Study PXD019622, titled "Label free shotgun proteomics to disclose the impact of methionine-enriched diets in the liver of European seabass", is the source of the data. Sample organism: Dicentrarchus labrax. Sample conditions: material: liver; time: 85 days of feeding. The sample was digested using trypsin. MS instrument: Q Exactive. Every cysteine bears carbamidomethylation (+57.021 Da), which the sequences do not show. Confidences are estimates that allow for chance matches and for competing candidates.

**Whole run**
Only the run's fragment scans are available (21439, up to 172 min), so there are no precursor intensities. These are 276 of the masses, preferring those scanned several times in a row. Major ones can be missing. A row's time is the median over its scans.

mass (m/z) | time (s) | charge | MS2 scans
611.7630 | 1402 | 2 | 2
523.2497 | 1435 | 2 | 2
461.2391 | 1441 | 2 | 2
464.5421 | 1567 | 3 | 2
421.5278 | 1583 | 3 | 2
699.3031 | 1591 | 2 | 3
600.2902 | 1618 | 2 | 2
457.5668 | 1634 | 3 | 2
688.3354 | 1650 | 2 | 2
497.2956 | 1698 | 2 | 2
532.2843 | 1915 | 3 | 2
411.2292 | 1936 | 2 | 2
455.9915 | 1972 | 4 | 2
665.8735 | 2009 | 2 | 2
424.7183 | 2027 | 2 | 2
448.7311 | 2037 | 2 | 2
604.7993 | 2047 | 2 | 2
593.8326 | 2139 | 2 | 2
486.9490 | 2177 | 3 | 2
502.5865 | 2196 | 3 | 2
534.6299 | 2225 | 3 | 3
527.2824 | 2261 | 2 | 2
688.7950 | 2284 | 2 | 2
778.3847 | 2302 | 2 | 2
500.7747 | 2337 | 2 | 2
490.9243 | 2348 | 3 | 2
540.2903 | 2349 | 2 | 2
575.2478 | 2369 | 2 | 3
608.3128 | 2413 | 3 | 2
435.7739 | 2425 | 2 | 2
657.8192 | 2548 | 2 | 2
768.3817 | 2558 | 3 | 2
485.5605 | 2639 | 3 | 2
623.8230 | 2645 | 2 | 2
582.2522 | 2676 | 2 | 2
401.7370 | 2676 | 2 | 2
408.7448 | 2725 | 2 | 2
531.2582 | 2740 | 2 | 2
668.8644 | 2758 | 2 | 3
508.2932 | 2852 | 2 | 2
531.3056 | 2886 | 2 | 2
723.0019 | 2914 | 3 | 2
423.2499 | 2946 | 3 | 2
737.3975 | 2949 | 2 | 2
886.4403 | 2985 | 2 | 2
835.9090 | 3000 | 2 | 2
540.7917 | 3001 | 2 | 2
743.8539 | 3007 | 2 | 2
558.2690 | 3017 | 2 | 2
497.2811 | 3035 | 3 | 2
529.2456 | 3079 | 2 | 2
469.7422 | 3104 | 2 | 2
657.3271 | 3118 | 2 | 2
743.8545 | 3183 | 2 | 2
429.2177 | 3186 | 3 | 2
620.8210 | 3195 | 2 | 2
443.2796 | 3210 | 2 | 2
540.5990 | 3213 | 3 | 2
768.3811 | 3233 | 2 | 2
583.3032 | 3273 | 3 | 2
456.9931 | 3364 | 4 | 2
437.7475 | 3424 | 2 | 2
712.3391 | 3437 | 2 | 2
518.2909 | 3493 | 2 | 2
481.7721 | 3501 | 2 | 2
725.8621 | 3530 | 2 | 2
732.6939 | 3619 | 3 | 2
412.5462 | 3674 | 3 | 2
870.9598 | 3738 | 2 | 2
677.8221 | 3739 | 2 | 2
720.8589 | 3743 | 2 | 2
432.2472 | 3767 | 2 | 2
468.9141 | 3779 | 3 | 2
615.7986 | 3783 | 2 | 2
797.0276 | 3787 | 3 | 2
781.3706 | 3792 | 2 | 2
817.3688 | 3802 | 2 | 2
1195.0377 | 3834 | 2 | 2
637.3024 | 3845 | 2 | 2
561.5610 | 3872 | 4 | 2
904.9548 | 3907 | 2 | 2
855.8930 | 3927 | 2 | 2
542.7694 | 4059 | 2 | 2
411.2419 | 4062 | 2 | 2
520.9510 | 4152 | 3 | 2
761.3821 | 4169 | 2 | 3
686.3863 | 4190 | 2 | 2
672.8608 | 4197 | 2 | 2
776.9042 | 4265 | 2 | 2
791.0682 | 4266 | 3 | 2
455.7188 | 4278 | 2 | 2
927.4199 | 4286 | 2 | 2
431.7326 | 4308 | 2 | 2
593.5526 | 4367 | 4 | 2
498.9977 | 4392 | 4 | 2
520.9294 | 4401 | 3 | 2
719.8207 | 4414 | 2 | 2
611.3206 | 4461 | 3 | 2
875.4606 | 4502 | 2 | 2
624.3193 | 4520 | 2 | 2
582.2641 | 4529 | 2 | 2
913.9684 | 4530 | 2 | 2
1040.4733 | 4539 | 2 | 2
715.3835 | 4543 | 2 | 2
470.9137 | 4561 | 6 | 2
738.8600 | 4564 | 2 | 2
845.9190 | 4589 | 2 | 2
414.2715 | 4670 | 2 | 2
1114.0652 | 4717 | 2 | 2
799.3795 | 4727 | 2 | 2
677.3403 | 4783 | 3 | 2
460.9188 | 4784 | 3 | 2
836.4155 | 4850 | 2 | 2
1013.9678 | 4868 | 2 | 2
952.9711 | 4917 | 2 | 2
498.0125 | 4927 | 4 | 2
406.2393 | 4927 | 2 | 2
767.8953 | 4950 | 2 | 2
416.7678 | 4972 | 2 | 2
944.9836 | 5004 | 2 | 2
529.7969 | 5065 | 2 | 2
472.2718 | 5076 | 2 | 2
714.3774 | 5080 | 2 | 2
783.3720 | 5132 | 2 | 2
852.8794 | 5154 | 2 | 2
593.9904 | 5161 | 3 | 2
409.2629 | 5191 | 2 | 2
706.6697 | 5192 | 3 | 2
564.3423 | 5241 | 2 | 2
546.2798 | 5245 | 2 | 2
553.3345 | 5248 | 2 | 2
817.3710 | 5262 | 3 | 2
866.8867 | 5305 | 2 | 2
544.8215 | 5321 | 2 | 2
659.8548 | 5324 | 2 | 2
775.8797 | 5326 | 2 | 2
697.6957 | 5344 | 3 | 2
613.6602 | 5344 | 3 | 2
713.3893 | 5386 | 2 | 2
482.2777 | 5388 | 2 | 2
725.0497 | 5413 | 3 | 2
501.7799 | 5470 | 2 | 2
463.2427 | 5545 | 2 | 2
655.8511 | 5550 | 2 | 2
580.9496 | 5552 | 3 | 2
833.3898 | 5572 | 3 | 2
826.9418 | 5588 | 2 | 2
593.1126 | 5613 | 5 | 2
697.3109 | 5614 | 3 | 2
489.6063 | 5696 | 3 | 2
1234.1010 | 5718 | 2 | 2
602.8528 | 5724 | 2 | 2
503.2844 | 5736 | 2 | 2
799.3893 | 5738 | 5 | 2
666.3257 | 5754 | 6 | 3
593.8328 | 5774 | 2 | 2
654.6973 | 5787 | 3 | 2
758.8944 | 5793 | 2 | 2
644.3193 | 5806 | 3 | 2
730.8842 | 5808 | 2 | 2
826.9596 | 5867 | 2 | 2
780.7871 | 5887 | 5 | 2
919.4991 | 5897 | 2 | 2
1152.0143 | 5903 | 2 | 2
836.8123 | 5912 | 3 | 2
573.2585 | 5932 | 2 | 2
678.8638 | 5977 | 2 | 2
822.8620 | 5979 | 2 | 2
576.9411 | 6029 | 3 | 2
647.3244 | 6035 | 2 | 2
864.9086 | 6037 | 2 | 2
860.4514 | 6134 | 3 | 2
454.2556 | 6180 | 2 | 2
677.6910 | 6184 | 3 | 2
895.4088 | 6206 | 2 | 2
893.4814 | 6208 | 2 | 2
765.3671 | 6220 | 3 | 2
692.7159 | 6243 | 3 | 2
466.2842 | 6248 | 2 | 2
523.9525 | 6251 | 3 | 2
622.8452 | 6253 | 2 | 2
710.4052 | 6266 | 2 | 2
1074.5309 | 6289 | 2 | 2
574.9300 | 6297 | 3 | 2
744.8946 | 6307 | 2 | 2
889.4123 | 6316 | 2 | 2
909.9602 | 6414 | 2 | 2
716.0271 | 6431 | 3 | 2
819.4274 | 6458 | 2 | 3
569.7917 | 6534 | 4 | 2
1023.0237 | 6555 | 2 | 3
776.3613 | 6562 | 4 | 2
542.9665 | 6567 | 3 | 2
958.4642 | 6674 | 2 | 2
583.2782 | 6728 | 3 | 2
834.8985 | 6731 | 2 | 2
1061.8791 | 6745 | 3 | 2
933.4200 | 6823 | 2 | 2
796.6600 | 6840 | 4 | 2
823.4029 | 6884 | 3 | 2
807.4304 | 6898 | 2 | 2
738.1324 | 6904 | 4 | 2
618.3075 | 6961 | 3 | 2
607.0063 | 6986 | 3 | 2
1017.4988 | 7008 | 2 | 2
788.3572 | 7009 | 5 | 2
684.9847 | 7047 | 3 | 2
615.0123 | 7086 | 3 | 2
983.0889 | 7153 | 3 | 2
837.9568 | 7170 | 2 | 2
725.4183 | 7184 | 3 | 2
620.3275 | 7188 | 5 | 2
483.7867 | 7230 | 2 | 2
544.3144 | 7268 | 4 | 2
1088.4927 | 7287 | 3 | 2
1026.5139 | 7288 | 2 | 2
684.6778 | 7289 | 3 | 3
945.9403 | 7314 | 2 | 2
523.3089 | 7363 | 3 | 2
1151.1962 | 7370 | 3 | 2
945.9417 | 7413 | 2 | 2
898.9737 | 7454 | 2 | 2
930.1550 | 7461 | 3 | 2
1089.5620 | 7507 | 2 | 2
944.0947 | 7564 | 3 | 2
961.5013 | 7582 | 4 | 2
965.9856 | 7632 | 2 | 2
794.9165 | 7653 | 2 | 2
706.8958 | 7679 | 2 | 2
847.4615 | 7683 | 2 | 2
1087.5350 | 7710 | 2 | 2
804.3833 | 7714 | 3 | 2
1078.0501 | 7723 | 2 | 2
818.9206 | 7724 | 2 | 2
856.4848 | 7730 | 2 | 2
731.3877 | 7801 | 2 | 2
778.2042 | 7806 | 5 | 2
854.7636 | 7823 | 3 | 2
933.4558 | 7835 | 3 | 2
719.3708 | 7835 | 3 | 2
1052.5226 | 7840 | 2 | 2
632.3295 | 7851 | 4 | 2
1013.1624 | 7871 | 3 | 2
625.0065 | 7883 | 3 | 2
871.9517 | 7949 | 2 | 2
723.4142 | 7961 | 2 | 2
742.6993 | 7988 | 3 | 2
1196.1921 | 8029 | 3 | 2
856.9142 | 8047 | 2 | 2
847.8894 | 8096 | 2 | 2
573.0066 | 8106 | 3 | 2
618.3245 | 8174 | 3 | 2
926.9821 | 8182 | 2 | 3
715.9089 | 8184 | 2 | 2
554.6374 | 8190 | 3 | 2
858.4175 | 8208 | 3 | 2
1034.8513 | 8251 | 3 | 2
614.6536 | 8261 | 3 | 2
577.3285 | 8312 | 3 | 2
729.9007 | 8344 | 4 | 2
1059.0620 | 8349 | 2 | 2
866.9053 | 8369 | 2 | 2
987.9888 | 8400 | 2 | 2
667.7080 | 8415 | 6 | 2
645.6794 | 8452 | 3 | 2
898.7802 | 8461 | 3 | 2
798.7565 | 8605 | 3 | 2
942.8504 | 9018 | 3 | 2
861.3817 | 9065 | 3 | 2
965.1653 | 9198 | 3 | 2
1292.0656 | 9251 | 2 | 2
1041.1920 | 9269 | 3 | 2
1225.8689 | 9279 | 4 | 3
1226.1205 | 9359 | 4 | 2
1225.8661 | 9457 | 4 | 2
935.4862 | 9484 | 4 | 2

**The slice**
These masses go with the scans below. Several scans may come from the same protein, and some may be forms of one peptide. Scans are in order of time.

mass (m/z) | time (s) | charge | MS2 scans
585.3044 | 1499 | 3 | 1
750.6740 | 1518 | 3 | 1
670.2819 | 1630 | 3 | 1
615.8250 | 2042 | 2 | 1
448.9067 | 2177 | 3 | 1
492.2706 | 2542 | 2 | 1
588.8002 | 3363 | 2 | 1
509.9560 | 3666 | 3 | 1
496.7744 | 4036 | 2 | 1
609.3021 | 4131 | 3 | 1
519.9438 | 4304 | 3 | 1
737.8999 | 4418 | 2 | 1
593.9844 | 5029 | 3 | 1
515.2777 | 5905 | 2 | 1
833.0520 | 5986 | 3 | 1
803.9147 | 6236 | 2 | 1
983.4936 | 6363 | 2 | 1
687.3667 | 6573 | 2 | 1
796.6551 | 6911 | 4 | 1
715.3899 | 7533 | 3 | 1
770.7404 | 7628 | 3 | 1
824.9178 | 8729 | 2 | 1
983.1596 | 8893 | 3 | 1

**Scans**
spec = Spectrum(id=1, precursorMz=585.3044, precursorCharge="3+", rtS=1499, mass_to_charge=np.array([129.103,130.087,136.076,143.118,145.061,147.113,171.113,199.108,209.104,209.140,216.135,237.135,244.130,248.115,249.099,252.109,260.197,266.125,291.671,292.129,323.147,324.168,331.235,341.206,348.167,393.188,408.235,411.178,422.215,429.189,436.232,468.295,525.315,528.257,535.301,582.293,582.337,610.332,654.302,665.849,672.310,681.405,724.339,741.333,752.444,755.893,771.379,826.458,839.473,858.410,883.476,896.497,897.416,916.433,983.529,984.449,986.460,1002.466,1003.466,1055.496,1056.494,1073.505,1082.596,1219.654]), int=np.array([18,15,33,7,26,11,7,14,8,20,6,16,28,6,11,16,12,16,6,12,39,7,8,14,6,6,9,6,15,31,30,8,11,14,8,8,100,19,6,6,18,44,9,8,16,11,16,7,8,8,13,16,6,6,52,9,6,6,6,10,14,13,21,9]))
Suggested sequence: SGVYQHVSGSAVGGHAIK [near certain, 99%]
From: Cathepsin B (ctsba, A0A8C4DVG5)
Matched peaks: 582.337: y6; 983.529: y11; 681.405: y7; 323.147: internal-GGHA; 136.076: Imm-Y; 429.189: internal-YQH; 244.130: b3; 145.061: b2; 1082.596: y12; 209.140: internal-HV-CO; 610.332: y13^2; 672.310: b6; 129.103: y1-H2O; 237.135: internal-HV; 752.444: y8; 896.497: y10; 771.379: b7; 252.109: internal-GGH; 266.125: internal-QH; 130.087: y1-NH3; 528.257: internal-VYQH; 341.206: y7^2; 1073.505: b11; 260.197: y2; 292.129: internal-YQ; 525.315: y5; 755.893: y15^2; 147.113: y1; 1055.496: b11-H2O; 984.449: b10-H2O; 1219.654: y13; 331.235: y3; 209.104: internal-HA; 839.473: y9; 858.410: b8; 468.295: y4; 143.118: internal-AV-CO; 171.113: internal-AV; 324.168: internal-HVS; 291.671: y6^2; 1003.466: b10 M+1; 897.416: b9-H2O; 1002.466: b10; 654.302: b6-H2O; 665.849: y14-NH3^2; 216.135: a3

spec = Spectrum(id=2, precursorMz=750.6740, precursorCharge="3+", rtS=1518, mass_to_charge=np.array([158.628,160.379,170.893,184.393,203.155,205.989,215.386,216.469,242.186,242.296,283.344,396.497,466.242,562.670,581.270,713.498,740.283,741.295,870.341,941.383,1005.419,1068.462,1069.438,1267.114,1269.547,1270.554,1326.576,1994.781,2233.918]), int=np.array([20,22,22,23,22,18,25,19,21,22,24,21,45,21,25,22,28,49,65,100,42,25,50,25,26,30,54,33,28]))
Suggested sequence: LKEAEESHGSLQAECDQYR [near certain, 99%]
From: Ribosome binding protein 1a (A0A8C4D7X6)
Matched peaks: 941.383: y7; 870.341: y6; 1326.576: y11; 1069.438: y8; 741.295: y5; 466.242: y3; 1270.554: y10 M+1; 1269.547: y10; 581.270: y4; 242.186: b2

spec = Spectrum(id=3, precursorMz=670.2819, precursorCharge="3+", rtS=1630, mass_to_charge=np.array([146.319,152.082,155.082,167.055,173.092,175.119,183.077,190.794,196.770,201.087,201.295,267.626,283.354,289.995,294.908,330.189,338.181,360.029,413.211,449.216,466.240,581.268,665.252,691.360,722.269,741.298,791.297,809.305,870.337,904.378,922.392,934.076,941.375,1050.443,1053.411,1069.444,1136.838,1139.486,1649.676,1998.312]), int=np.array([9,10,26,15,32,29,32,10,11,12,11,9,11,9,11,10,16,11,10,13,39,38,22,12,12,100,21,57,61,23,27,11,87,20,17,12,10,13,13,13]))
Against scan 2, the neutral mass is about 241.18 Da lighter. The peaks in common include scan 2's y3, y4, y5, y6, y7 and y8.
Suggested sequence: EAEESHGSLQAECDQYR [near certain, 99%]
From: Ribosome binding protein 1a (A0A8C4D7X6)
Matched peaks: 741.298: y5; 941.375: y7; 870.337: y6; 809.305: b8-H2O; 466.240: y3; 581.268: y4; 183.077: b2-H2O; 173.092: a2; 175.119: y1; 922.392: b9-H2O; 665.252: b6-H2O; 1050.443: b10-H2O; 338.181: y2; 449.216: y3-NH3; 1139.486: b11; 722.269: b7-H2O; 1069.444: y8; 201.087: b2

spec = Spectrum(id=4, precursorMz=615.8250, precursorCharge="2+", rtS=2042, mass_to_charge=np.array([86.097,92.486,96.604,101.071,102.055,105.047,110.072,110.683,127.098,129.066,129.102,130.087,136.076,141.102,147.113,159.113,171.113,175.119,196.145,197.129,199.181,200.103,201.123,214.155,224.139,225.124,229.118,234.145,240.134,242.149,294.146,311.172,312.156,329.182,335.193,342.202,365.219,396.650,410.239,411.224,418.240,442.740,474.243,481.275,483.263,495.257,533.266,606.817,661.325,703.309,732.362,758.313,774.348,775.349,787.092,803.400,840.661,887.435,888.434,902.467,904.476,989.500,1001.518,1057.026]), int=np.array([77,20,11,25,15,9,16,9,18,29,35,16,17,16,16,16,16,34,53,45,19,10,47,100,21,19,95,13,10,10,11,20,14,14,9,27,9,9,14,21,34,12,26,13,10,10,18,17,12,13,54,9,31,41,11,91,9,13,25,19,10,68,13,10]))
Suggested sequence: QISVAAQDSVGR [near certain, 99%]
From: a variant or close relative of Delta-1-pyrroline-5-carboxylate synthase (LOC127350395, A0A8C4I922)
Matched peaks: 214.155: a2; 803.400: y8; 86.097: Imm-L/I; 989.500: y10; 732.362: y7; 201.123: internal-IS; 418.240: y4; 175.119: y1; 101.071: a1; 411.224: b4-NH3; 224.139: b2-H2O; 311.172: b3-H2O; 902.467: y9; 225.124: b2-NH3; 533.266: y5; 606.817: parent-H2O^2; 171.113: internal-VA; 312.156: b3-NH3; 410.239: b4-H2O; 329.182: b3; 481.275: b5-H2O; 661.325: y6; 242.149: b2; 200.103: internal-AQ; 495.257: y10^2
Apparently also in the isolation window: VEIIANDQGNR (2+), giving 229.118: b2; 342.202: b3; 474.243: y4; 703.309: y6; 774.348: y7; 887.435: y8

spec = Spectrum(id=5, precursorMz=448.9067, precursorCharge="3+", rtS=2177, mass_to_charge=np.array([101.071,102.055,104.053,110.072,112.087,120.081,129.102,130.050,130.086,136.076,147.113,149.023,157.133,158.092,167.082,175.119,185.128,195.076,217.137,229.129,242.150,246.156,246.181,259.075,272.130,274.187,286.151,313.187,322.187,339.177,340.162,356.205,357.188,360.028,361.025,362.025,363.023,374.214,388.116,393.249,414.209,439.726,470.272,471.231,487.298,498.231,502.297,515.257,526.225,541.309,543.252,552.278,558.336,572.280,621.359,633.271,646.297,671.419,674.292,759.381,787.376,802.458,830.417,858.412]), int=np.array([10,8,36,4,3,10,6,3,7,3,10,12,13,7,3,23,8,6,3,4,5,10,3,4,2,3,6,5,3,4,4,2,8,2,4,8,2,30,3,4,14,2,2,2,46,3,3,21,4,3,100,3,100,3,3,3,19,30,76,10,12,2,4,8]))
Suggested sequence: REQEMIALQAR [near certain, 99%]
From: Ribosome binding protein 1a (A0A8C4D7X6)
Matched peaks: 558.336: y5; 543.252: b4; 674.292: b5; 487.298: y4; 104.053: Imm-M; 374.214: y3; 671.419: y6; 175.119: y1; 515.257: a4; 646.297: a5; 414.209: b3; 157.133: internal-IA-CO; 787.376: b6; 759.381: a6; 101.071: Imm-Q; 246.156: y2; 102.055: Imm-E; 858.412: b7; 357.188: y3-NH3; 185.128: internal-IA; 158.092: y1-NH3; 286.151: b2; 313.187: internal-ALQ; 242.150: internal-LQ; 830.417: a7; 526.225: b4-NH3; 229.129: y2-NH3; 541.309: y5-NH3; 112.087: Imm-R-NH3; 272.130: b4^2; 470.272: y4-NH3; 802.458: y7; 356.205: y3-H2O

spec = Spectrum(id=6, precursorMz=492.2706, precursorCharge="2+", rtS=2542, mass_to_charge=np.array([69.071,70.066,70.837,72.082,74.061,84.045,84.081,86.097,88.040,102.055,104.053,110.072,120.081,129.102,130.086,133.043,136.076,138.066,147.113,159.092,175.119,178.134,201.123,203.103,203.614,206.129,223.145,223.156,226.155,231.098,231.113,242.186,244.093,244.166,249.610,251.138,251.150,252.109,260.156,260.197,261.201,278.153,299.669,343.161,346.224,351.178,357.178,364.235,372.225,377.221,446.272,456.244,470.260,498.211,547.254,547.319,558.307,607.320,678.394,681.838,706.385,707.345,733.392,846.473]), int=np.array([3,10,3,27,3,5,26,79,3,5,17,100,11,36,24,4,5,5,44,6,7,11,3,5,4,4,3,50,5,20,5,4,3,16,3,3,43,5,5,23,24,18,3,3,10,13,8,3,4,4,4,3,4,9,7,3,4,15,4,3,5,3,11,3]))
Suggested sequence: HLLQDVMK [near certain, 99%]
From: Probable serine carboxypeptidase CPVL (cpvl, A0A8C4H7A3)
Matched peaks: 110.072: Imm-H; 86.097: Imm-L/I; 223.156: a2; 147.113: y1; 251.150: b2; 129.102: y1-H2O; 72.082: Imm-V; 84.081: Imm-K-NH3; 130.086: y1-NH3; 278.153: y2; 104.053: Imm-M; 607.320: b5; 733.392: y6; 346.224: b3-H2O; 357.178: internal-LQD; 84.045: Imm-Q-NH3; 706.385: b6; 377.221: y3; 470.260: internal-LLQD; 678.394: a6; 343.161: internal-QDV; 364.235: b3; 88.040: Imm-D; 456.244: internal-LQDV; 244.093: internal-QD; 846.473: y7
Apparently also in the isolation window: HNVM[+15.9949]ISSEWGAPK (3+), giving 244.166: y2; 252.109: b2; 351.178: b3; 372.225: y4; 498.211: b4; 558.307: y5

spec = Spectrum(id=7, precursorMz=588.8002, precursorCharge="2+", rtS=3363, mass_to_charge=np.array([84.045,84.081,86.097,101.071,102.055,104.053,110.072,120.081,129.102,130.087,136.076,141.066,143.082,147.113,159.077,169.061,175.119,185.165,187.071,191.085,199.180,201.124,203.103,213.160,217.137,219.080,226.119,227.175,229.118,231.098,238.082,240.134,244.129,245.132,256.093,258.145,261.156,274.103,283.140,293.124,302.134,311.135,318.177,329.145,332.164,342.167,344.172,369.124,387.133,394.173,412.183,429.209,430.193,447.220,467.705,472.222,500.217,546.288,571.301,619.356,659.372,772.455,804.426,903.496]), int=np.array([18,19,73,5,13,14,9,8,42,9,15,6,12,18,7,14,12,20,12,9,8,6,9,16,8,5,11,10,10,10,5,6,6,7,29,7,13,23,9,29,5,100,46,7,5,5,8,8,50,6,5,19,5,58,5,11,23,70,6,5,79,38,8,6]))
Suggested sequence: EGSMLLVEGNK [near certain, 99%]
From: Alpha-aspartyl dipeptidase (si:dkey-69o16.5, A0A8C4EN86)
Matched peaks: 659.372: y6; 86.097: Imm-L/I; 546.288: y5; 447.220: y4; 387.133: b4-H2O; 318.177: y3; 129.102: y1-H2O; 772.455: y7; 256.093: b3-H2O; 274.103: b3; 500.217: b5-H2O; 185.165: internal-LV-CO; 429.209: y4-H2O; 84.081: Imm-K-NH3; 147.113: y1; 84.045: Imm-E-H2O; 213.160: internal-LV; 169.061: b2-H2O; 104.053: Imm-M; 102.055: a1; 261.156: y2; 187.071: b2; 229.118: internal-VE; 227.175: internal-LL; 130.087: y1-NH3; 191.085: internal-SM-CO; 199.180: internal-LL-CO; 217.137: internal-ML-CO; 159.077: a2; 245.132: internal-ML; 903.496: y8; 244.129: y2-NH3; 201.124: internal-VE-CO; 430.193: y4-NH3; 332.164: internal-SML; 219.080: internal-SM

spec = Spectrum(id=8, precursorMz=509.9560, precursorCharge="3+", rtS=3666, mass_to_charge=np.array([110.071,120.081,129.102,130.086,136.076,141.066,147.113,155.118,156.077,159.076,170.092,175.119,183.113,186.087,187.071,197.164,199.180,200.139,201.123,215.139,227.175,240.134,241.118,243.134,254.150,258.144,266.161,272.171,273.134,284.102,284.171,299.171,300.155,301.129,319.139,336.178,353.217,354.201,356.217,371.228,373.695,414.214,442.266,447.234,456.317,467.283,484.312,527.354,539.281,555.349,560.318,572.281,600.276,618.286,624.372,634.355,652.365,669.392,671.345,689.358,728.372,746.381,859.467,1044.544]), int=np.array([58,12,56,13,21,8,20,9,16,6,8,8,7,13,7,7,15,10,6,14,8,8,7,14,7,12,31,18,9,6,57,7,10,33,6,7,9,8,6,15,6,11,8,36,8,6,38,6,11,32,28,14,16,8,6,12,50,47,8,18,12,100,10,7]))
Suggested sequence: KELIANLGEIYHK [near certain, 99%]
From: EH domain-containing protein 1 (ehd1a, A0A8C4GNZ1)
Matched peaks: 746.381: y6; 110.071: Imm-H; 284.171: y2; 129.102: y1-H2O; 652.365: b6-NH3; 669.392: b6; 484.312: b4; 447.234: y3; 301.129: internal-YH; 555.349: b5; 266.161: y2-H2O; 560.318: y4; 136.076: Imm-Y; 147.113: y1; 689.358: y5; 199.180: internal-LI-CO; 371.228: b3; 243.134: internal-EL; 215.139: internal-EL-CO; 130.086: y1-NH3; 186.087: internal-AN; 258.144: b2; 728.372: y6-H2O; 414.214: internal-IYH; 859.467: y7; 300.155: internal-LGE; 353.217: b3-H2O; 273.134: internal-YH-CO; 354.201: b3-NH3; 671.345: y5-H2O; 456.317: a4; 240.134: b2-H2O; 227.175: internal-LI; 187.071: internal-GE; 299.171: internal-IAN; 241.118: b2-NH3; 336.178: y5-H2O^2; 1044.544: y9; 527.354: a5; 467.283: b4-NH3; 159.076: internal-GE-CO; 356.217: internal-ELI; 373.695: y6^2

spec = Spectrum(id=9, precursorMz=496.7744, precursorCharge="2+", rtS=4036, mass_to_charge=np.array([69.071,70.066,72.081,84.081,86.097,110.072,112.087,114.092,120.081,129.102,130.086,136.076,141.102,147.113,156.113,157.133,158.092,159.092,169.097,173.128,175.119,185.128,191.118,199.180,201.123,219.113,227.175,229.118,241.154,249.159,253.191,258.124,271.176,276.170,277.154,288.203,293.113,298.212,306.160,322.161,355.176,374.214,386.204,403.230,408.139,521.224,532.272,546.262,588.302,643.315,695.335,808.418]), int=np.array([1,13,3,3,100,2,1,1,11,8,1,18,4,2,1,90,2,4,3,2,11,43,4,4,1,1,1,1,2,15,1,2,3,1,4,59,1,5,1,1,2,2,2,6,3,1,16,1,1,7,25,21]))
Suggested sequence: AILYEDLR [near certain, 99%]
From: OCIA domain-containing protein 1 (LOC127354431, A0A8P4GFD8)
Matched peaks: 86.097: Imm-L/I; 157.133: a2; 288.203: y2; 185.128: b2; 695.335: y5; 808.418: y6; 136.076: Imm-Y; 532.272: y4; 249.159: internal-LY-CO; 175.119: y1; 403.230: y3; 298.212: b3; 277.154: internal-LY; 199.180: internal-IL-CO; 271.176: y2-NH3; 408.139: internal-YED; 386.204: y3-NH3; 258.124: y4-NH3^2; 158.092: y1-NH3; 227.175: internal-IL; 201.123: internal-DL-CO; 229.118: internal-DL; 293.113: internal-YE; 521.224: internal-LYED; 112.087: Imm-R-NH3

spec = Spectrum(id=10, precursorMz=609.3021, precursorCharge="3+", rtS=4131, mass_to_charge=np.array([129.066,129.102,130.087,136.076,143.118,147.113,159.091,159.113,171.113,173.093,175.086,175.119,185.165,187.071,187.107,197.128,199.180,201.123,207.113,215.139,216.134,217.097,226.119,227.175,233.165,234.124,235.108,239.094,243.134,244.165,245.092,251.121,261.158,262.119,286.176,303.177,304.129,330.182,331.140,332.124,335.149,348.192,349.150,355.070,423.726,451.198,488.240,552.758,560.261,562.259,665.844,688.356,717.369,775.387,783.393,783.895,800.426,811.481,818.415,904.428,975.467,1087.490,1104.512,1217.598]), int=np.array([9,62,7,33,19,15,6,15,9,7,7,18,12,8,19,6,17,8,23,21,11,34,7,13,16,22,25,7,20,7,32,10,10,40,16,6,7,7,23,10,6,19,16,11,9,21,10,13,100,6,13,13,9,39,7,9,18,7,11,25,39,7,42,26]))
Suggested sequence: FNSFILEAESKPQCR [near certain, 99%]
From: Rho guanine nucleotide exchange factor (GEF) 1 (arhgef1, A0A8C4DE80)
Matched peaks: 560.261: y4; 1104.512: y9; 262.119: b2; 775.387: y6; 975.467: y8; 217.097: internal-SF-H2O; 245.092: b2-NH3; 1217.598: y10; 235.108: internal-SF; 904.428: y7; 207.113: internal-SF-CO; 331.140: b3-H2O; 234.124: a2; 215.139: internal-LE-CO; 243.134: internal-LE; 348.192: internal-SFI; 175.119: y1; 199.180: internal-IL-CO; 233.165: internal-FI-CO; 349.150: b3; 227.175: internal-IL; 665.844: y11^2; 688.356: y5; 552.758: y9^2; 216.134: internal-SK; 261.158: internal-FI; 488.240: y8^2; 332.124: b3-NH3; 330.182: internal-SFI-H2O; 1087.490: y9-NH3; 226.119: internal-PQ; 335.149: y2

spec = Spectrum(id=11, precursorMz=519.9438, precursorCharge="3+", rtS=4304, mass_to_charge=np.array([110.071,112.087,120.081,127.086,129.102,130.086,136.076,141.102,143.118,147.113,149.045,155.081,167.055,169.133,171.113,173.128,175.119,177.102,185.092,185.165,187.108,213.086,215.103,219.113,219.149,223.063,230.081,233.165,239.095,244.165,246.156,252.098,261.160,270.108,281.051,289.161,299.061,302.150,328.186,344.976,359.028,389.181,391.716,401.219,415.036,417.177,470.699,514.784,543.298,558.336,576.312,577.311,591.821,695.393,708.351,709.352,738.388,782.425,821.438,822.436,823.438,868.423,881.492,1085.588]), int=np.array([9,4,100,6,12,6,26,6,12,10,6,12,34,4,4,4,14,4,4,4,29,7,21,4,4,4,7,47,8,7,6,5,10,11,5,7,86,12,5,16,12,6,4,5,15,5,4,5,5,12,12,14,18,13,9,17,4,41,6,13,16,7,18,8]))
Suggested sequence: FIDPGFVSHQAIAR [near certain, 99%]
From: Aminopeptidase NAALADL1 (A0A8P4G201)
Matched peaks: 120.081: Imm-F; 233.165: a2; 782.425: y7; 881.492: y8; 591.821: y11^2; 175.119: y1; 695.393: y6; 558.336: y5; 302.150: internal-PGF; 270.108: internal-DPG; 261.160: b2; 110.071: Imm-H; 1085.588: y10; 246.156: y2; 417.177: internal-DPGF; 514.784: y9^2; 401.219: internal-PGFV; 543.298: y10^2; 391.716: y7^2; 112.087: Imm-R-NH3

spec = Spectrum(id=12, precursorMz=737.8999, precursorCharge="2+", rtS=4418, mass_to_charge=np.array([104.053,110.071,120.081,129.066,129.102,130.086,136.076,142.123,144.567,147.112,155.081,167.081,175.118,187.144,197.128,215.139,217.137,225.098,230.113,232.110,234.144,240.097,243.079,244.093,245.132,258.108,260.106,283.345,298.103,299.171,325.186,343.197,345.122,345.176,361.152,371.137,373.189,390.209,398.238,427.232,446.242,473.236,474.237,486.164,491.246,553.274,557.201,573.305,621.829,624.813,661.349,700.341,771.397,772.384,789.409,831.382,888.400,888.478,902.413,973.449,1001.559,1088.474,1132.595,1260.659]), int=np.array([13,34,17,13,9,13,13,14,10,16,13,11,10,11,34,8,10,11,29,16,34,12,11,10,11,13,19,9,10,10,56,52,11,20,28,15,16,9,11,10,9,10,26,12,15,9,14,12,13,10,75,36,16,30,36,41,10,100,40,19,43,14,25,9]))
Suggested sequence: LTQMIVQGLQESK [near certain, 99%]
From: Translocation protein SEC63 homolog (sec63, A0A8C4DXC7)
Matched peaks: 888.478: y8; 661.349: y6; 325.186: b3-H2O; 343.197: b3; 1001.559: y9; 789.409: y7; 234.144: y2; 197.128: b2-H2O; 772.384: y7-NH3; 230.113: internal-TQ; 361.152: internal-TQM; 474.237: b4; 1132.595: y10; 345.176: y3-H2O; 260.106: internal-QM; 232.110: internal-QM-CO; 373.189: internal-QMI; 147.112: y1; 771.397: y7-H2O; 491.246: y4; 104.053: Imm-M; 258.108: internal-QE; 621.829: y11-H2O^2; 130.086: y1-NH3; 240.097: internal-QE-H2O; 245.132: internal-MI; 398.238: internal-IVQG; 187.144: a2; 217.137: internal-MI-CO; 299.171: internal-QGL; 427.232: internal-QGLQ; 473.236: y4-H2O; 1260.659: y11; 446.242: a4; 129.102: y1-H2O; 215.139: b2
Apparently also in the isolation window: EMQDAAMFYTNR (2+), giving 175.118: y1; 390.209: y3; 553.274: y4; 700.341: y5; 831.382: y6; 902.413: y7; 973.449: y8; 1088.474: y9

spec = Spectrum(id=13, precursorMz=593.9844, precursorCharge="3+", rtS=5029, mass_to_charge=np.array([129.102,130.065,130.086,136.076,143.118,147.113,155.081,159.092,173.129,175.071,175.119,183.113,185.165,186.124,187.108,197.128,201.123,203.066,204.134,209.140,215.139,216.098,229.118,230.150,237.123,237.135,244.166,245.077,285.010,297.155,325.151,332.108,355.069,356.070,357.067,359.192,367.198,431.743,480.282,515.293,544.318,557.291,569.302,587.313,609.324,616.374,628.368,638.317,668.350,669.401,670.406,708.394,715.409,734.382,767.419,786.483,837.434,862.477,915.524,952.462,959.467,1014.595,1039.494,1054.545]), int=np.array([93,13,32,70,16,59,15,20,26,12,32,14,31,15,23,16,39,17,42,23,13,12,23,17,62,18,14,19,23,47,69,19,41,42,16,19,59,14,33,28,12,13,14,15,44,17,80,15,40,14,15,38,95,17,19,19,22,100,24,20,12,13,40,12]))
Suggested sequence: no reliable match

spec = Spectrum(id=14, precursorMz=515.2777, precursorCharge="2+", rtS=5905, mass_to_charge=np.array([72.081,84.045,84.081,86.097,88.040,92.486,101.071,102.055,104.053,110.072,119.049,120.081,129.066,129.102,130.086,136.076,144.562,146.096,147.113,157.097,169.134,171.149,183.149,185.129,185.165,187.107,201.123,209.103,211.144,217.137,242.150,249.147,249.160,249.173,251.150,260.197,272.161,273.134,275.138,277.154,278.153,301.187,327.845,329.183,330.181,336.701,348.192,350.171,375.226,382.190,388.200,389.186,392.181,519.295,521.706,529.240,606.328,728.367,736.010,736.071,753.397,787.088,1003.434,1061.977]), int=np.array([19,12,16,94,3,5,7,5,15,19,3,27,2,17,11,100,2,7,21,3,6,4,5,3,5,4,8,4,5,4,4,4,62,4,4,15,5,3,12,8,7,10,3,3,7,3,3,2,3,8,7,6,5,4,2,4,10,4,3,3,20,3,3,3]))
Suggested sequence: YLFSLQMK [near certain, 99%]
From: FERM, ARHGEF and pleckstrin domain-containing protein 2 (A0A8C4I9Y5)
Matched peaks: 136.076: Imm-Y; 86.097: Imm-L/I; 249.160: a2; 120.081: Imm-F; 147.113: y1; 753.397: y6; 129.102: y1-H2O; 84.081: Imm-K-NH3; 104.053: Imm-M; 84.045: Imm-Q-NH3; 130.086: y1-NH3; 606.328: y5; 201.123: internal-SL; 277.154: b2; 101.071: Imm-Q; 388.200: y3-H2O; 330.181: internal-LFS-H2O; 278.153: y2; 389.186: y3-NH3; 519.295: y4; 242.150: internal-LQ; 348.192: internal-LFS; 329.183: internal-SLQ

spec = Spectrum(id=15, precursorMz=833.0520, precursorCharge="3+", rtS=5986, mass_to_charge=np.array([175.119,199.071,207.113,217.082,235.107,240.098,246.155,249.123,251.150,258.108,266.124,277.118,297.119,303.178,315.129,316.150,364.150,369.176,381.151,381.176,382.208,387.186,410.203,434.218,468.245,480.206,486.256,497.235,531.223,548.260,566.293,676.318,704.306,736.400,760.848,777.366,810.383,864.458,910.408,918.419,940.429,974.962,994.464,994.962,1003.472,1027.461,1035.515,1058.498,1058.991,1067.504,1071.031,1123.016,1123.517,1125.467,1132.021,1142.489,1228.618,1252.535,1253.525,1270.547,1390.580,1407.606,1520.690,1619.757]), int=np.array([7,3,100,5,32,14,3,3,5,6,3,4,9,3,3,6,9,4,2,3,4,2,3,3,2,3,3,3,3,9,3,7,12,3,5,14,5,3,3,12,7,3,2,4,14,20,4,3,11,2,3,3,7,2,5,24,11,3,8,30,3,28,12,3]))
Suggested sequence: SFEQGLSEVLHQDSYTQNMQR [near certain, 99%]
From: UDP-glucuronosyltransferase (ugt5d1, A0A8C4DWD0)
Matched peaks: 207.113: a2; 235.107: b2; 1270.547: y10; 1407.606: y11; 1142.489: y9; 1027.461: y8; 1003.472: y17^2; 777.366: y6; 240.098: internal-EQ-H2O; 918.419: y15^2; 704.306: y11^2; 1520.690: y12; 1058.991: y18-NH3^2; 548.260: y4; 364.150: b3; 297.119: internal-EQG-H2O; 1253.525: y10-NH3; 676.318: y5; 175.119: y1; 940.429: y7; 1123.517: y19-NH3^2; 258.108: internal-EQ; 316.150: internal-SEV; 217.082: internal-SE; 1132.021: y19^2; 810.383: y13^2; 760.848: y12^2; 251.150: internal-LH; 994.962: y17-NH3^2; 277.118: internal-FE; 434.218: y3; 266.124: internal-HQ; 974.962: y16^2; 199.071: internal-SE-H2O; 1252.535: y10-H2O; 315.129: internal-EQG; 1058.498: y18-H2O^2; 249.123: internal-FE-CO; 1390.580: y11-NH3; 303.178: y2; 1619.757: y13; 1123.016: y19-H2O^2; 480.206: internal-SYTQ; 531.223: b5-H2O; 1067.504: y18^2; 387.186: internal-GLSE; 381.151: internal-HQD; 1125.467: y9-NH3; 994.464: y17-H2O^2

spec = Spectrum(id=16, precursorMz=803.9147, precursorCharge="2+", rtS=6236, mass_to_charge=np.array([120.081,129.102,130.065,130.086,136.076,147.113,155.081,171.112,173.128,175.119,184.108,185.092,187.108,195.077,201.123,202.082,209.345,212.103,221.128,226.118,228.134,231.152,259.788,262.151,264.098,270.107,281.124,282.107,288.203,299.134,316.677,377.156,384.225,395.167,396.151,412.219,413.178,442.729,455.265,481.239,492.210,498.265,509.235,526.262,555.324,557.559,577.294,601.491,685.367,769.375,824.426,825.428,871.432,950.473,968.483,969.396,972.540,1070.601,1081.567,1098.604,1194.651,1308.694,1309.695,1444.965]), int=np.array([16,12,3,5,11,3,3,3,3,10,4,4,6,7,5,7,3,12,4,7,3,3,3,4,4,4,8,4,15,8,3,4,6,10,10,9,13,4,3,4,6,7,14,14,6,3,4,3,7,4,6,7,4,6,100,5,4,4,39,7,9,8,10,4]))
Suggested sequence: NPSNILPGEFYISR [near certain, 99%]
From: FERRY endosomal RAB5 effector complex subunit 3 (A0A8C4GUZ0)
Matched peaks: 968.483: y8; 1081.567: y9; 120.081: Imm-F; 526.262: b5; 509.235: b5-NH3; 413.178: b4; 212.103: b2; 136.076: Imm-Y; 396.151: b4-NH3; 175.119: y1; 395.167: b4-H2O; 1309.695: y11 M+1; 412.219: internal-PSNI; 1194.651: y10; 1308.694: y11; 281.124: b3-H2O; 299.134: b3; 498.265: a5; 195.077: b2-NH3; 202.082: internal-SN; 685.367: y5; 950.473: y8-H2O; 201.123: internal-IS; 871.432: y7; 282.107: b3-NH3; 262.151: y2; 184.108: a2; 185.092: internal-PS; 228.134: internal-NI; 173.128: internal-IS-CO; 155.081: internal-PG

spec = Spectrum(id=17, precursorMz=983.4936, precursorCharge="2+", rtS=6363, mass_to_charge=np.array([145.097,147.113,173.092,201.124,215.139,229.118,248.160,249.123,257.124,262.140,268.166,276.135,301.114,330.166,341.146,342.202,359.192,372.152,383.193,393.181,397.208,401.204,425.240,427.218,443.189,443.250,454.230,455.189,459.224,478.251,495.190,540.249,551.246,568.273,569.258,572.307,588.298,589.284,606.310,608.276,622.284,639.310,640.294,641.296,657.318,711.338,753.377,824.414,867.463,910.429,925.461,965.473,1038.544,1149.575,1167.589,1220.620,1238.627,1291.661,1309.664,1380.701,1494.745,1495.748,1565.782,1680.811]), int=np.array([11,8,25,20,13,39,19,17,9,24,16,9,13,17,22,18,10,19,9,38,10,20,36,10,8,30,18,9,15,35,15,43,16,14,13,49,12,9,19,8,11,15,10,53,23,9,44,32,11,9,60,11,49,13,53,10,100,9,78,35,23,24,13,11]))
Suggested sequence: ATIDANAAAELTAFQTETK [near certain, 99%]
From: Ribosome binding protein 1a (A0A8C4D7X6)
Matched peaks: 1238.627: y11; 1309.664: y12; 925.461: y8; 1167.589: y10; 1038.544: y9; 753.377: y6; 229.118: internal-ID; 1380.701: y13; 478.251: y4; 824.414: y7; 173.092: b2; 1495.748: y14 M+1; 1494.745: y14; 657.318: b7; 401.204: b4; 201.124: internal-ID-CO; 606.310: y5; 372.152: internal-DANA; 248.160: y2; 454.230: b5-H2O; 330.166: internal-TID; 268.166: b3-H2O; 639.310: b7-H2O; 568.273: b6-H2O; 1149.575: y10-H2O; 215.139: internal-TI; 301.114: internal-DAN; 569.258: b6-NH3; 1565.782: y15; 588.298: y5-H2O; 1680.811: y16; 145.097: a2; 1220.620: y11-H2O; 359.192: y3-H2O; 640.294: b7-NH3; 383.193: b4-H2O; 257.124: internal-ANA; 1291.661: y12-H2O; 276.135: internal-FQ; 589.284: y5-NH3; 910.429: b10-H2O; 711.338: b8-NH3; 147.113: y1

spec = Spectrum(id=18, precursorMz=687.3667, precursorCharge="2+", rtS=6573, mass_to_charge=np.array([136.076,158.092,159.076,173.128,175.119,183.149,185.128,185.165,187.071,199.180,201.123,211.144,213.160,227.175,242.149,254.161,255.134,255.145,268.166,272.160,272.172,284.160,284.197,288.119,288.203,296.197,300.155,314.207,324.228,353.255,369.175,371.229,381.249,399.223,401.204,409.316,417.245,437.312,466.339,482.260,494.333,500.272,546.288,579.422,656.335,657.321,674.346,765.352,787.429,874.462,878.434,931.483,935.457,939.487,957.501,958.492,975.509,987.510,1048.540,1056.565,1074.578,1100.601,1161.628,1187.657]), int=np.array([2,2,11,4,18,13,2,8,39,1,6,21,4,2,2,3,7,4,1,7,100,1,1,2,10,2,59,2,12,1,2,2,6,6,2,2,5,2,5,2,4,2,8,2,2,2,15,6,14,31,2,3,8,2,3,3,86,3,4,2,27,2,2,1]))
Suggested sequence: DALVTSLQEELR [near certain, 99%]
From: Ribosome binding protein 1a (A0A8C4D7X6)
Matched peaks: 975.509: y8; 300.155: b3; 187.071: b2; 874.462: y7; 1074.578: y9; 175.119: y1; 674.346: y5; 787.429: y6; 159.076: a2; 288.203: y2; 546.288: y4; 185.165: internal-LV-CO; 272.160: a3; 399.223: b4; 201.123: internal-VT; 417.245: y3; 213.160: internal-LV; 173.128: internal-VT-CO; 958.492: y8-NH3; 371.229: a4; 500.272: b5; 656.335: y5-H2O; 657.321: y5-NH3; 482.260: b5-H2O; 1056.565: y9-H2O; 158.092: y1-NH3; 314.207: internal-LVT; 296.197: internal-LVT-H2O; 185.128: internal-AL; 242.149: internal-LQ; 1187.657: y10; 284.197: internal-ALV

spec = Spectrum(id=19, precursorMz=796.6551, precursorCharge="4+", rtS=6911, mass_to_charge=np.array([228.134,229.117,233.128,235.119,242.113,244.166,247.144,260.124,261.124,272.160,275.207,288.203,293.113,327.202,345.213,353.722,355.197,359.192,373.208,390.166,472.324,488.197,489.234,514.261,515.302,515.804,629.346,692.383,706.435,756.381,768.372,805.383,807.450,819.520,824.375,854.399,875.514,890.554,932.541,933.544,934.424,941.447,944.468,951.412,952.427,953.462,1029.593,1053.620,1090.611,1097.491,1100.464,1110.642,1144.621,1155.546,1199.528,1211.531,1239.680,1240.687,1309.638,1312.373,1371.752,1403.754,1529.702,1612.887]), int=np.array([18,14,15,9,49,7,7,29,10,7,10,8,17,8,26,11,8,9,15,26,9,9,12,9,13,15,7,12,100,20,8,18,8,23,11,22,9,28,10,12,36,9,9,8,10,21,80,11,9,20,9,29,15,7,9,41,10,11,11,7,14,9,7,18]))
Suggested sequence: LDREYQEYNPYEVLNLDPGASLSEIKK [near certain, 99%]
From: Translocation protein SEC63 homolog (sec63, A0A8C4DXC7)
Matched peaks: 1029.593: y10; 1211.531: b9; 934.424: b7; 390.166: internal-PYE; 1097.491: b8; 805.383: b6; 1144.621: y11; 515.804: y10^2 M+1; 229.117: b2; 1371.752: y13; 515.302: y10^2; 489.234: internal-PYEV; 933.544: y9 M+1; 1240.687: y12-NH3; 932.541: y9; 275.207: y2; 875.514: y8; 359.192: internal-ASLS; 514.261: b4; 327.202: internal-VLN; 272.160: internal-ASL

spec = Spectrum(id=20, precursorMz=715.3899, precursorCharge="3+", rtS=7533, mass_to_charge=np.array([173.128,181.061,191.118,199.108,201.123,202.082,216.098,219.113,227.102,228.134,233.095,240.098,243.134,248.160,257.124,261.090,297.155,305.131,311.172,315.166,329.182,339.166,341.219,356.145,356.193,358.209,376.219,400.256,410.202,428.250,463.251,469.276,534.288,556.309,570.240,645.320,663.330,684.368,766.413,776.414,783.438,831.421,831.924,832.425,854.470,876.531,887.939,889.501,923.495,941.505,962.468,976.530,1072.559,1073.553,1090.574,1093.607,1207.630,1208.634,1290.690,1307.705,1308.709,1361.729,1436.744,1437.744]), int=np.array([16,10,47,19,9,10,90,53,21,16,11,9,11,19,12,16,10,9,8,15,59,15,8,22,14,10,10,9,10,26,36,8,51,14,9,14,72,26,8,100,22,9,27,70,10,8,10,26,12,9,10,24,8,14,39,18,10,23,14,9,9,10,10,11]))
Suggested sequence: SQLVQQVASINSLLEASQTK [near certain, 99%]
From: Ribosome binding protein 1a (A0A8C4D7X6)
Matched peaks: 776.414: y7; 216.098: b2; 663.330: y6; 329.182: b3; 534.288: y5; 1090.574: y10; 463.251: y4; 428.250: b4; 889.501: y8; 684.368: b6; 976.530: y9; 783.438: b7; 248.160: y2; 228.134: internal-VQ; 173.128: internal-SI-CO; 315.166: internal-SIN; 356.193: internal-VQQ; 1290.690: y12; 1073.553: y10-NH3; 645.320: y6-H2O; 556.309: b5; 257.124: internal-QQ; 923.495: b9-H2O; 243.134: internal-LE; 1361.729: y13; 358.209: y3-H2O; 297.155: internal-SIN-H2O; 376.219: y3; 202.082: internal-NS; 854.470: b8; 941.505: b9; 201.123: internal-SI; 400.256: a4; 766.413: b7-NH3; 469.276: internal-QLVQ; 341.219: internal-QLV; 1072.559: y10-H2O; 311.172: b3-H2O

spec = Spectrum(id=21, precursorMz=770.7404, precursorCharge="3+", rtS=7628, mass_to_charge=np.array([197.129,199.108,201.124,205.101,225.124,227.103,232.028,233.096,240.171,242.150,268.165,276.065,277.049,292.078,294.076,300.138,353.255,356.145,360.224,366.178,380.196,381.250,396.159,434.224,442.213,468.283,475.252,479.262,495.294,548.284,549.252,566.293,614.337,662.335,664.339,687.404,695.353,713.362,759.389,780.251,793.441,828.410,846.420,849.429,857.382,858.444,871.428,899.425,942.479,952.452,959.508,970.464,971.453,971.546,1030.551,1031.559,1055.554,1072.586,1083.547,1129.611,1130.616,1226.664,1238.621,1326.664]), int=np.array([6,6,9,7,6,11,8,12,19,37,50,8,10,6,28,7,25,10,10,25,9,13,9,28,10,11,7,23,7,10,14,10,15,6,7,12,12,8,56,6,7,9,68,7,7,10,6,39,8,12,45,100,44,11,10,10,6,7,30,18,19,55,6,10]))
Suggested sequence: IDHLSFGEAIPGIISPLDGTEK as its M+1 isotope [near certain, 99%]
From: Endoplasmic reticulum-Golgi intermediate compartment protein (LOC127352906, A0A8C4F303)
Matched peaks: 970.464: b9; 846.420: y8; 759.389: y7; 1226.664: y12; 268.165: internal-IPG; 959.508: y9; 899.425: b8; 1083.547: b10; 434.224: y4; 366.178: b3; 479.262: b4; 1130.616: y11 M+1; 1129.611: y11; 549.252: y5; 381.250: internal-IPGI; 952.452: b9-H2O; 695.353: b6-H2O; 468.283: internal-PGIIS; 566.293: b5; 548.284: b5-H2O; 828.410: y8-H2O; 201.124: a2; 380.196: y7^2; 713.362: b6; 942.479: y9-NH3; 1072.586: y10; 1055.554: y10-NH3; 871.428: a8; 662.335: y6

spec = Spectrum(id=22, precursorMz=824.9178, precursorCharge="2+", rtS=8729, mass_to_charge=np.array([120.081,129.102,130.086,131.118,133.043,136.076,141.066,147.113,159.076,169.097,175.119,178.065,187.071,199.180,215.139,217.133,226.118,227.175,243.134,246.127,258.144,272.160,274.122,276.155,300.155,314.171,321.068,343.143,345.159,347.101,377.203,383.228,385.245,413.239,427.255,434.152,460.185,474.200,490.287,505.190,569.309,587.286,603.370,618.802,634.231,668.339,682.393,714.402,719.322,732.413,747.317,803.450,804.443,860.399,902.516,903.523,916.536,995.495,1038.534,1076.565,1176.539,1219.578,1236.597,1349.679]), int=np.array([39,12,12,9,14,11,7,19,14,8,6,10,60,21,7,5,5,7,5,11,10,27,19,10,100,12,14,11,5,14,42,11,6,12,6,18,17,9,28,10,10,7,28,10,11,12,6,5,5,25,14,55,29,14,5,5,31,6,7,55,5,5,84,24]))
Suggested sequence: GEIICCLAELLTEK [near certain, 99%]
From: Delta-1-pyrroline-5-carboxylate synthase (LOC127350395, A0A8C4I922)
Matched peaks: 300.155: b3; 1236.597: y10; 187.071: b2; 803.450: y7; 1076.565: y9; 377.203: y3; 916.536: y8; 490.287: y4; 603.370: y5; 272.160: a3; 732.413: y6; 1349.679: y11; 199.180: internal-II-CO; 274.122: internal-IC; 147.113: y1; 434.152: internal-ICC; 321.068: internal-CC; 133.043: Imm-C(cam); 159.076: a2; 314.171: internal-LAE; 413.239: b4; 129.102: y1-H2O; 130.086: y1-NH3; 246.127: internal-IC-CO; 618.802: y10^2; 276.155: y2; 505.190: internal-CCLA; 258.144: y2-H2O; 474.200: internal-CLAE; 227.175: internal-II; 215.139: internal-LT; 427.255: internal-LAEL; 385.245: a4; 714.402: y6-H2O; 345.159: internal-CLA; 243.134: internal-EI; 1219.578: y10-NH3

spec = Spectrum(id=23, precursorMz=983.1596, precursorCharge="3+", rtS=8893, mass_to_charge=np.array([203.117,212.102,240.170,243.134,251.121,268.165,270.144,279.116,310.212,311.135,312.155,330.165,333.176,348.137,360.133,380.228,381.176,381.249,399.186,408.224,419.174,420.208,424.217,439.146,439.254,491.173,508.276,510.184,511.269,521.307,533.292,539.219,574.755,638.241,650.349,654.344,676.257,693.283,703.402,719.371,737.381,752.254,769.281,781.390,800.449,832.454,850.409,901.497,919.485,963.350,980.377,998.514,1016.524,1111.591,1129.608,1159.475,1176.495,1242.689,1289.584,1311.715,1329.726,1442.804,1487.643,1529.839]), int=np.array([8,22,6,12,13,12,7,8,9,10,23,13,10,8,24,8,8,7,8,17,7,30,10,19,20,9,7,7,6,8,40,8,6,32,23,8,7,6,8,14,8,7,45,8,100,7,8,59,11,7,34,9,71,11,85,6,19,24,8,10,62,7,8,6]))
Suggested sequence: FMCAQMPNPVLESISIIDTPGILSGEK [near certain, 99%]
From: EH domain-containing protein 1 (ehd1a, A0A8C4GNZ1)
Matched peaks: 800.449: y8; 1129.608: y11; 1016.524: y10; 1329.726: y13; 901.497: y9; 769.281: b6; 533.292: y5; 980.377: b8; 638.241: b5; 420.208: y4; 360.133: internal-CAQ; 1242.689: y12; 312.155: internal-LES-H2O; 650.349: internal-PNPVLE; 212.102: internal-PN; 439.254: internal-PVLE; 1176.495: b10; 439.146: b3; 408.224: internal-PNPV; 251.121: a2; 330.165: internal-LES; 243.134: internal-LE; 268.165: internal-PGI; 1111.591: y11-H2O; 1311.715: y13-H2O; 333.176: y3; 998.514: y10-H2O; 491.173: internal-MCAQ; 310.212: internal-PVL; 279.116: b2; 521.307: internal-PNPVL; 703.402: y7; 1289.584: b11; 1487.643: b13-H2O; 510.184: b4; 752.254: b6-NH3; 1442.804: y14; 963.350: b8-NH3; 381.249: internal-PGIL; 1159.475: b10-NH3; 1529.839: y15

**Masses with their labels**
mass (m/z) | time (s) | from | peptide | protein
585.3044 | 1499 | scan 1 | SGVYQHVSGSAVGGHAIK | ctsba
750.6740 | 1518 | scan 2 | LKEAEESHGSLQAECDQYR | Ribosome binding protein 1a (A0A8C4D7X6)
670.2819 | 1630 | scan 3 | EAEESHGSLQAECDQYR | Ribosome binding protein 1a (A0A8C4D7X6)
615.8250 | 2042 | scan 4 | QISVAAQDSVGR | a variant or close relative of Delta-1-pyrroline-5-carboxylate synthase (A0A8C4I922)
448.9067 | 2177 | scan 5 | REQEMIALQAR | Ribosome binding protein 1a (A0A8C4D7X6)
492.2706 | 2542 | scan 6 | HLLQDVMK | cpvl
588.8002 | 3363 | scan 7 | EGSMLLVEGNK | si:dkey-69o16.5
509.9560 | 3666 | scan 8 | KELIANLGEIYHK | ehd1a
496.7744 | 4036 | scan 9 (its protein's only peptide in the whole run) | AILYEDLR | OCIA domain-containing protein 1 (A0A8P4GFD8) (rests on one peptide)
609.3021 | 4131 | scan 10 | FNSFILEAESKPQCR | arhgef1
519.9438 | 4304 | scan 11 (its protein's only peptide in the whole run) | FIDPGFVSHQAIAR | Aminopeptidase NAALADL1 (A0A8P4G201) (rests on one peptide)
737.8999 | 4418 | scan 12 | LTQMIVQGLQESK | sec63
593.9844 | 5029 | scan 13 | unknown | -
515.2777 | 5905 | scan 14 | YLFSLQMK | FERM, ARHGEF and pleckstrin domain-containing protein 2 (A0A8C4I9Y5)
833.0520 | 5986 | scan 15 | SFEQGLSEVLHQDSYTQNMQR | ugt5d1
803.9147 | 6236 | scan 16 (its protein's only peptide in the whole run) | NPSNILPGEFYISR | FERRY endosomal RAB5 effector complex subunit 3 (A0A8C4GUZ0) (rests on one peptide)
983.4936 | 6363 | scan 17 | ATIDANAAAELTAFQTETK | Ribosome binding protein 1a (A0A8C4D7X6)
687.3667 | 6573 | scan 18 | DALVTSLQEELR | Ribosome binding protein 1a (A0A8C4D7X6)
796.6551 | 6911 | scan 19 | LDREYQEYNPYEVLNLDPGASLSEIKK | sec63
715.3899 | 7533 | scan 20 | SQLVQQVASINSLLEASQTK | Ribosome binding protein 1a (A0A8C4D7X6)
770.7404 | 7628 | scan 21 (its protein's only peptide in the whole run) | IDHLSFGEAIPGIISPLDGTEK as its M+1 isotope | Endoplasmic reticulum-Golgi intermediate compartment protein (A0A8C4F303) (rests on one peptide)
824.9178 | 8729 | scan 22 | GEIICCLAELLTEK | Delta-1-pyrroline-5-carboxylate synthase (A0A8C4I922)
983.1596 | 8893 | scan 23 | FMCAQMPNPVLESISIIDTPGILSGEK | ehd1a

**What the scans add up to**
- Scans 2, 3, 5, 17, 18 and 20: 6 peptides of Ribosome binding protein 1a (A0A8C4D7X6). These scans cover residues 465-475, 665-684, 788-799, 805-823 and 875-893 of its 1119 residues.
- Scans 4 and 22: 2 peptides of Delta-1-pyrroline-5-carboxylate synthase (LOC127350395, A0A8C4I922) or of its close relatives.
- Scans 8 and 23: 2 peptides of EH domain-containing protein 1 (ehd1a, A0A8C4GNZ1). These scans cover residues 139-165 and 332-344 of its 540 residues.
- Scans 12 and 19: 2 peptides of Translocation protein SEC63 homolog (sec63, A0A8C4DXC7). These scans cover residues 96-122 and 367-379 of its 761 residues.